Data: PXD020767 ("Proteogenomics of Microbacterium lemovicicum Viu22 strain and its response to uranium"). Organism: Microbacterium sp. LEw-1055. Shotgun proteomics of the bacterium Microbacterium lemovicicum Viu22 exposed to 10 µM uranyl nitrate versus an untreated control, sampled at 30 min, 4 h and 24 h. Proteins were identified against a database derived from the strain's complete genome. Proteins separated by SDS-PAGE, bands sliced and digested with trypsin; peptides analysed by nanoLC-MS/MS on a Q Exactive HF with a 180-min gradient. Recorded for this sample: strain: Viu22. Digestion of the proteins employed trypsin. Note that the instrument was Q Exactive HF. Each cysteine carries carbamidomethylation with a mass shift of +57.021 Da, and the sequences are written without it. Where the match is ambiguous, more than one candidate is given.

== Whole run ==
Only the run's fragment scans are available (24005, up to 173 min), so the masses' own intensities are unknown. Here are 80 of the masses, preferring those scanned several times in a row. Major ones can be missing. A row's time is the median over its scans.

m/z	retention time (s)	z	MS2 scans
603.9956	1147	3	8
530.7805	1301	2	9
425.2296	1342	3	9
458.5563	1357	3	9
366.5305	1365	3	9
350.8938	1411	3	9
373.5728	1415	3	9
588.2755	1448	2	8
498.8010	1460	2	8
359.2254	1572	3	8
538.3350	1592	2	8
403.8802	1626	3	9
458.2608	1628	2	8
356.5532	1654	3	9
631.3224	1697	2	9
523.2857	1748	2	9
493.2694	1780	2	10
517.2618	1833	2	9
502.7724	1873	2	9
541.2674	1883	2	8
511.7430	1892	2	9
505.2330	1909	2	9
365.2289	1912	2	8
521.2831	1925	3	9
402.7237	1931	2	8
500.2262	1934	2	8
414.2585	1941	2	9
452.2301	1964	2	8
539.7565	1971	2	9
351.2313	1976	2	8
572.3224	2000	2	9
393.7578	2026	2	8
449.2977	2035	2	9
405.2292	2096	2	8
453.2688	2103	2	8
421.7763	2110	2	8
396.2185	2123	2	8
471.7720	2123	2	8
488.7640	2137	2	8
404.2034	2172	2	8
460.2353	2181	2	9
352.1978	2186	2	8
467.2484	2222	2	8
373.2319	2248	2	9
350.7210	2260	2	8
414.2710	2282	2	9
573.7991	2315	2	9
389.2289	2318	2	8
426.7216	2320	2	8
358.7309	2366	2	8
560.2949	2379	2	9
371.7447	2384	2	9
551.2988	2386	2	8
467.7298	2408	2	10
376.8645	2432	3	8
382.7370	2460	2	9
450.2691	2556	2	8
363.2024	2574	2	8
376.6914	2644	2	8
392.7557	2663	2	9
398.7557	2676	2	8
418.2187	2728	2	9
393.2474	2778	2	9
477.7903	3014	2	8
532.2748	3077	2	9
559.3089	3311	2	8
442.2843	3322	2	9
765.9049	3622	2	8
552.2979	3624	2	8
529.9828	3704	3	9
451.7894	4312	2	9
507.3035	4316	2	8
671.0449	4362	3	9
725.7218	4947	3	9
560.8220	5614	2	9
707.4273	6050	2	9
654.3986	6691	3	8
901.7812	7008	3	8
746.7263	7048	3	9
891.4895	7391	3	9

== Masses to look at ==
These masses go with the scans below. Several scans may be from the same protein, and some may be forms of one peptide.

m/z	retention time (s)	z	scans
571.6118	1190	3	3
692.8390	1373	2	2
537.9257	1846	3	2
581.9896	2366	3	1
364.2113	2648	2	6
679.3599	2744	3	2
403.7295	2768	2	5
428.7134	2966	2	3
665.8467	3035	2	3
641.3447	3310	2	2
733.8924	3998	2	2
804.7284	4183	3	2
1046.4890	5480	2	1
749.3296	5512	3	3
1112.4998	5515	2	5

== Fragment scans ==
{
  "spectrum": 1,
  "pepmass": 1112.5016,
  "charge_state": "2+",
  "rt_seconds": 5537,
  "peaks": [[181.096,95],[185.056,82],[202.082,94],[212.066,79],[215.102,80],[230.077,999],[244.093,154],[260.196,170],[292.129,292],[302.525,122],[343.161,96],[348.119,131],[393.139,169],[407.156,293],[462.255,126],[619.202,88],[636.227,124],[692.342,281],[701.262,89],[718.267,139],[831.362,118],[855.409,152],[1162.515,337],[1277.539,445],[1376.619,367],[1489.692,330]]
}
Peak assignments: 260.20: y(2) +LK | 462.26: y(4) +SD | 692.34: y(6) +TE | 855.41: y(7) +Y | 1162.52: y(10) +SGY | 1277.54: y(11) +D | 1376.62: y(12) +V | 1489.69: y(13) +L | 230.08: b(2) +DN | 393.14: b(3) +Y | 636.23: b(5) +QD | 212.07: b(2)-H2O | 619.20: b(5)-NH3 | 718.27: b(6)-NH3 | 831.36: b(7)-NH3 | 202.08: a(2) | 215.10: DV internal | 244.09: QD internal | 292.13: YQ internal | 343.16: QDV internal | 407.16: YQD internal
Leading candidate: DNYQDVLVDSGYYTESDLK (99%)

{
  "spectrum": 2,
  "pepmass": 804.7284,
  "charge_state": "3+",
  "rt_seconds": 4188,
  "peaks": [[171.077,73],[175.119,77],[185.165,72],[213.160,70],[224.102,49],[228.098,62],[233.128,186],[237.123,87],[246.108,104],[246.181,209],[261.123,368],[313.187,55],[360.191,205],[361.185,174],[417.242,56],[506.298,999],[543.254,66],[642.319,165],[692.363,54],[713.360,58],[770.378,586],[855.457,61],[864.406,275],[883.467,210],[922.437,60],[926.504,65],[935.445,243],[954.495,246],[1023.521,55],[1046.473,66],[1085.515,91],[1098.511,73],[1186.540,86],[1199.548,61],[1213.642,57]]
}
Peak assignments: 246.18: y(2) +VK | 506.30: y(4) +PY | 692.36: y(6) +AD | 864.41: y(8) +GD | 935.45: y(9) +A | 1098.51: y(10) +Y | 1199.55: y(11) +T | 543.25: b(5) | 642.32: b(6) +V | 713.36: b(7) +A | 770.38: b(8) +G | 883.47: b(9) +L | 954.50: b(10) +A | 228.10: b(4)-NH3++ | 1023.52: b(11)-H2O | 926.50: a(10) | 233.13: PY-CO internal | 261.12: PY internal | 313.19: AAVA internal | 360.19: PYV internal
Leading candidate: ERDAAVAGLASTATYAGDADPYVK (99%)

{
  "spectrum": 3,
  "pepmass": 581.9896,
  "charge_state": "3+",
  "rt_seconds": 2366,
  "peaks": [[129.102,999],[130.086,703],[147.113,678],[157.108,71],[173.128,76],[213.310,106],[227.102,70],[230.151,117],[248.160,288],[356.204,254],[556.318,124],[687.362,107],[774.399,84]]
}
Peak assignments: 147.11: y(1) +K | 248.16: y(2) +T | 356.20: b(3) +RQA | 556.32: b(5) +IS | 687.36: b(6) +M | 774.40: b(7) +S | 129.10: y(1)-H2O | 130.09: y(1)-NH3 | 230.15: y(2)-H2O | 227.10: PE internal
Leading candidate: RQAISMSINRPEITK (90%)

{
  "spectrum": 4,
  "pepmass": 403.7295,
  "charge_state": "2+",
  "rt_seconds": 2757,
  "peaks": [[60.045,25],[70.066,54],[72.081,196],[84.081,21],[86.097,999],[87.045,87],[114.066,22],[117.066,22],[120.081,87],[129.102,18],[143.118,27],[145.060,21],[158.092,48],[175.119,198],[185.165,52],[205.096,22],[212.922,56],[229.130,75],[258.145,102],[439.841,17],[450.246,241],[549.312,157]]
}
Peak assignments: 175.12: y(1) +R | 450.25: y(4) +GFA | 549.31: y(5) +V | 145.06: b(2) +SG | 258.15: b(3) +L | 158.09: y(1)-NH3 | 229.13: y(2)-NH3 | 60.05: a(1) | 117.07: a(2) | 205.10: GF internal | 72.08: V immonium | 86.10: L/I immonium | 120.08: F immonium
Leading candidate: SGLVGFAR (95%)

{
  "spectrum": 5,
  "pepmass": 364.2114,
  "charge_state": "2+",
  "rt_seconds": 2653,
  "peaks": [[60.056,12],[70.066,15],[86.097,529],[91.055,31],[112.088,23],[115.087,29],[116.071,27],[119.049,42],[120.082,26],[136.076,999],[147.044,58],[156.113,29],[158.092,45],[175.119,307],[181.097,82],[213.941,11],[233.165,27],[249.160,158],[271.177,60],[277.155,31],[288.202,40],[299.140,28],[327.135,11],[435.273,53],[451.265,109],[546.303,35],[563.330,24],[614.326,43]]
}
Peak assignments: -
Leading candidate: not identified

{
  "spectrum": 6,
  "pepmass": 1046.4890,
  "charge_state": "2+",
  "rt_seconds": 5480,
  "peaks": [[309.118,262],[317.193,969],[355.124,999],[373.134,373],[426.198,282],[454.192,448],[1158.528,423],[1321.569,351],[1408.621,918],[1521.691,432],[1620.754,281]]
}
Peak assignments: 317.19: y(3) +AAR | 1158.53: y(10) | 1321.57: y(11) +Y | 1408.62: y(12) +S | 1521.69: y(13) +L | 1620.75: y(14) +V | 373.13: b(4) | 355.12: b(4)-H2O | 454.19: b(5)-H2O
Leading candidate: EGADVVLSYLPEEEEDAAR (90%)

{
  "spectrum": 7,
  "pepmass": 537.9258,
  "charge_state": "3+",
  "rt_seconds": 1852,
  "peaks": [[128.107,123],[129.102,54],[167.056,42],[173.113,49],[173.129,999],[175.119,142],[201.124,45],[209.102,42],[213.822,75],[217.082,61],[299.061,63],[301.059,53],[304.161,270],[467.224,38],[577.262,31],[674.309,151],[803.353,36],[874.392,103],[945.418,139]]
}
Peak assignments: 175.12: y(1) +R | 304.16: y(2) +E | 577.26: y(5) +SAD | 674.31: y(6) +P | 803.35: y(7) +E | 874.39: y(8) +A | 945.42: y(9) +A | 201.12: b(2) +SI | 173.13: a(2) | 209.10: HA internal | 217.08: SE internal | 467.22: SEIH internal
Leading candidate: SISEIHAAEPSADER (99%)

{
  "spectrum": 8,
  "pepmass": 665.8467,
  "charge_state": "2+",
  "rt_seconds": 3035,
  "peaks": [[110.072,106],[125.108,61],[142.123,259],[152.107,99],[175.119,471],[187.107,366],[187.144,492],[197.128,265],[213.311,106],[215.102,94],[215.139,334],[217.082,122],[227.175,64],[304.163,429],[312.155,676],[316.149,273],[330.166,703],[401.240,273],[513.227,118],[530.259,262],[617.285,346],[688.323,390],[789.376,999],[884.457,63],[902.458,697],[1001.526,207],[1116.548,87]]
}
Peak assignments: 175.12: y(1) +R | 304.16: y(2) +E | 530.26: y(4) +PE | 617.29: y(5) +S | 688.32: y(6) +A | 789.38: y(7) +T | 902.46: y(8) +L | 1001.53: y(9) +V | 1116.55: y(10) +D | 215.14: b(2) +LT | 330.17: b(3) +D | 513.23: y(4)-NH3 | 884.46: y(8)-H2O | 197.13: b(2)-H2O | 312.16: b(3)-H2O | 187.14: a(2) | 187.11: DV-CO internal | 215.10: DV internal | 217.08: TD internal | 316.15: TDV internal
Leading candidate: LTDVLTASPEER (99%)
Protein: D-inositol 3-phosphate glycosyltransferase (MTE01_27500, A0A4Y3QNH2, Microbacterium testaceum)

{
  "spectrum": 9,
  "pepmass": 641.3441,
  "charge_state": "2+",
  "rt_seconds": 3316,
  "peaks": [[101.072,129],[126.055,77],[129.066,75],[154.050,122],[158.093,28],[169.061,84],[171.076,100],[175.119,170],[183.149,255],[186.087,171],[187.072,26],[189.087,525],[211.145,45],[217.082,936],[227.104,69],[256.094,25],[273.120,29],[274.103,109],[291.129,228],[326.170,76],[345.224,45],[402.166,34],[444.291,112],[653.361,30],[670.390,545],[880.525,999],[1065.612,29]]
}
Peak assignments: 175.12: y(1) +R | 345.22: y(3) +GL | 444.29: y(4) +V | 670.39: y(6) +PE | 880.53: y(8) +PI | 1065.61: y(10) +GQ | 217.08: b(2) +SE | 274.10: b(3) +G | 402.17: b(4) +Q | 158.09: y(1)-NH3 | 653.36: y(6)-NH3 | 256.09: b(3)-H2O | 189.09: a(2) | 169.06: EG-H2O internal | 183.15: PI-CO internal | 186.09: GQ internal | 187.07: EG internal | 211.15: PI internal | 227.10: PE internal | 326.17: PEV internal | 101.07: Q immonium
Leading candidate: SEGQPIPEVGLR (99%)

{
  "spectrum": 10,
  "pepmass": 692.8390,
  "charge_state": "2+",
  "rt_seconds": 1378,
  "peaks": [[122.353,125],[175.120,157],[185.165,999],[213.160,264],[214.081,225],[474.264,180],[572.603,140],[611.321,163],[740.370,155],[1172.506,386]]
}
Peak assignments: 175.12: y(1) +R | 474.26: y(4) +GLE | 611.32: y(5) +H | 740.37: y(6) +E | 1172.51: y(10) | 213.16: b(2) +IV | 185.17: a(2)
Leading candidate: IVDSTEEHGLER (90%)

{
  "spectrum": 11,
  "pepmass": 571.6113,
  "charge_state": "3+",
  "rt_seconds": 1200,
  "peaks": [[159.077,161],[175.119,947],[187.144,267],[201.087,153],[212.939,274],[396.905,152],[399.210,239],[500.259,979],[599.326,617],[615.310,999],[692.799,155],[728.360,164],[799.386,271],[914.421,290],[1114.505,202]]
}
Peak assignments: 175.12: y(1) +R | 399.21: y(3) +SH | 500.26: y(4) +T | 599.33: y(5) +V | 728.36: y(6) +E | 615.31: b(5) | 799.39: b(7) +PS | 914.42: b(8) +D | 1114.51: b(10) +AE | 187.14: a(2) | 201.09: AE internal
Leading candidate: TLREDPSDAEVTSHR (99%)
Protein: Proline--tRNA ligase (proS, A0A147F6R9, Microbacterium testaceum)

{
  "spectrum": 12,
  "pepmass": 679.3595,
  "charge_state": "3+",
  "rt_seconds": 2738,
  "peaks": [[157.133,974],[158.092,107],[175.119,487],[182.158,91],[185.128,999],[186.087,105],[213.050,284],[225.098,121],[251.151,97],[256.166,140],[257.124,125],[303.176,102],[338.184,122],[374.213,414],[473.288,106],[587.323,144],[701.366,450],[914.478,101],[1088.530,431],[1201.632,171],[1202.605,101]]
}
Peak assignments: 175.12: y(1) +R | 303.18: y(2) +Q | 374.21: y(3) +A | 473.29: y(4) +V | 587.32: y(5) +N | 701.37: y(6) +N | 914.48: y(8) +NV | 1088.53: y(10) +SS | 1201.63: y(11) +L | 185.13: b(2) +LA | 256.17: b(3) +A | 158.09: y(1)-NH3 | 157.13: a(2) | 186.09: AN internal | 225.10: SH internal | 251.15: HL internal | 257.12: AAN internal | 338.18: SHL internal
Leading candidate: LAANLQSHLSSNVNNVAQR (99%)

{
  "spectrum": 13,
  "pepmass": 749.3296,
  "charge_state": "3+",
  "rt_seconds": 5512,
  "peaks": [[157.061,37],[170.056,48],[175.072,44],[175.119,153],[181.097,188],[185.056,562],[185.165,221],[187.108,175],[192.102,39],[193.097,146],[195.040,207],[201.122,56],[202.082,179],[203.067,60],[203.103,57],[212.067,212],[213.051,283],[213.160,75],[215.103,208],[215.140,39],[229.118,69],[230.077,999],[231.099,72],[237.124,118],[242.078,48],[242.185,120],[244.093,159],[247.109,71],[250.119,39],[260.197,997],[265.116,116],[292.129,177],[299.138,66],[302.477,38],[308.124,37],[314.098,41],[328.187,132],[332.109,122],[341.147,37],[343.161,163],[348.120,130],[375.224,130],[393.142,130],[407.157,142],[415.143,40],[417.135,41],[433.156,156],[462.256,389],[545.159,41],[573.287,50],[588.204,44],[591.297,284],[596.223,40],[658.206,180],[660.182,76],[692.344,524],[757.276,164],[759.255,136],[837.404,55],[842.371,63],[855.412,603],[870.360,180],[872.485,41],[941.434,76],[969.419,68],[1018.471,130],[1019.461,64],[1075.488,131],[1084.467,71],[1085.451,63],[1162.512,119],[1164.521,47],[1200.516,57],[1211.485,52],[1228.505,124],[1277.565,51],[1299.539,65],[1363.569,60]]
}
Against scan 1, the neutral mass is about 21.98 Da heavier. The peaks in common include scan 1's b(2), b(3), y(2), y(4), y(6), y(7), y(10) and y(11). Moved by the same mass: that scan's b(5) to 658.21.
Peak assignments: 260.20: y(2) +LK | 375.22: y(3) +D | 462.26: y(4) +S | 591.30: y(5) +E | 692.34: y(6) +T | 855.41: y(7) +Y | 1018.47: y(8) +Y | 1075.49: y(9) +G | 1162.51: y(10) +S | 1277.57: y(11) +D | 230.08: b(2) +DN | 393.14: b(3) +Y | 658.21: b(5) +QD[Cation:Na] | 757.28: b(6) +V | 870.36: b(7) +L | 969.42: b(8) +V | 1084.47: b(9) +D | 1228.51: b(11) +SG | 242.19: y(2)-H2O | 573.29: y(5)-H2O | 837.40: y(7)-H2O | 212.07: b(2)-H2O | 213.05: b(2)-NH3 | 1211.49: b(11)-NH3 | 202.08: a(2) | 842.37: a(7) | 941.43: a(8) | 1200.52: a(11) | 175.07: DS-CO internal | 185.06: DS-H2O internal | 185.17: VL-CO internal | 187.11: VD-CO internal | 201.12: DL-CO internal | 203.07: DS internal | 203.10: TE-CO internal | 213.16: VL internal | 215.10: VD internal | 229.12: DL internal | 231.10: TE internal | 237.12: YT-CO internal | 247.11: YT-H2O internal | 265.12: YT internal | 292.13: YQ internal | 308.12: SGY internal | 314.10: ESD-H2O internal | 328.19: LVD internal | 332.11: ESD internal | 433.16: TESD internal
Leading candidate: DNYQDVLVDSGYYTESDLK + a sodium ion in place of a proton (+21.982 Da) (site open) (90%)

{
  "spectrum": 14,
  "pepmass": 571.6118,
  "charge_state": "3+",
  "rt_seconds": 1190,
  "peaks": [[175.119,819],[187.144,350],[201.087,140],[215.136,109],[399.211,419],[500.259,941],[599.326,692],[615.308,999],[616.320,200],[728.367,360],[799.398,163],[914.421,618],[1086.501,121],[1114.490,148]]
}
The same precursor as scan 11 and at about the same time. The peaks in common include scan 11's b(7), b(8), b(10), y(1), y(3), y(4), y(5) and y(6).
Peak assignments: 175.12: y(1) +R | 399.21: y(3) +SH | 500.26: y(4) +T | 599.33: y(5) +V | 728.37: y(6) +E | 215.14: b(2) +TL | 615.31: b(5) +RED | 799.40: b(7) +PS | 914.42: b(8) +D | 1114.49: b(10) +AE | 187.14: a(2) | 1086.50: a(10) | 201.09: AE internal
Leading candidate: TLREDPSDAEVTSHR (99%)
Protein: Proline--tRNA ligase (proS, A0A147F6R9, Microbacterium testaceum)

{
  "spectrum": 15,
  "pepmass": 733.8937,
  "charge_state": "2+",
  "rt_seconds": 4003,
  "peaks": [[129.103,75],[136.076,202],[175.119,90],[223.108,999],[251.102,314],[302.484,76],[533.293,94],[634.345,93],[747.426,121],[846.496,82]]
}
Peak assignments: 533.29: y(5) | 634.35: y(6) +T | 747.43: y(7) +L | 846.50: y(8) +V | 251.10: b(2) +SY | 129.10: y(1)-H2O | 223.11: a(2) | 136.08: Y immonium
Leading candidate: SYEAGLVLTGTEVK (90%)

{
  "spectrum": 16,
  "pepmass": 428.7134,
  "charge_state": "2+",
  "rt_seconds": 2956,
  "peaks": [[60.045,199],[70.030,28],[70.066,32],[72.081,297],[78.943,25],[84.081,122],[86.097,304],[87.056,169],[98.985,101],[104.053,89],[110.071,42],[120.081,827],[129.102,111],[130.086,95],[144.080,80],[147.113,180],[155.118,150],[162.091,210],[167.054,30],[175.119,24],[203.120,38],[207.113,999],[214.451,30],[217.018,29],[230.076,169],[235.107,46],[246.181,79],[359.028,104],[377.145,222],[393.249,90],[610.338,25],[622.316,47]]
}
Peak assignments: 147.11: y(1) +K | 246.18: y(2) +V | 393.25: y(3) +F | 622.32: y(5) +ND | 235.11: b(2) +SF | 129.10: y(1)-H2O | 130.09: y(1)-NH3 | 60.05: a(1) | 207.11: a(2) | 230.08: ND internal | 377.15: FND internal | 72.08: V immonium | 84.08: K-NH3 immonium | 87.06: N immonium | 120.08: F immonium
Leading candidate: SFNDFVK (98%)

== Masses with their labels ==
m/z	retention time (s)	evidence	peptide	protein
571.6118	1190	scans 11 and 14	TLREDPSDAEVTSHR	proS
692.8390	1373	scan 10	IVDSTEEHGLER	-
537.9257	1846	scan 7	SISEIHAAEPSADER	-
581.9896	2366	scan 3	RQAISMSINRPEITK	-
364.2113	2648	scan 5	unassigned	-
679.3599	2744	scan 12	LAANLQSHLSSNVNNVAQR	-
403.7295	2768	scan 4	SGLVGFAR	-
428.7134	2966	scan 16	SFNDFVK	-
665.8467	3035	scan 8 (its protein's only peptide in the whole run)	LTDVLTASPEER	D-inositol 3-phosphate glycosyltransferase (A0A4Y3QNH2) (rests on one peptide)
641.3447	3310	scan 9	SEGQPIPEVGLR	-
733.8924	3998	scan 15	SYEAGLVLTGTEVK	-
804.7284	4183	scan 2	ERDAAVAGLASTATYAGDADPYVK	-
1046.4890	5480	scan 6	EGADVVLSYLPEEEEDAAR	-
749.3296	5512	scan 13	DNYQDVLVDSGYYTESDLK + a sodium ion in place of a proton (+21.982 Da) (site open)	-
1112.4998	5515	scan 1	DNYQDVLVDSGYYTESDLK	-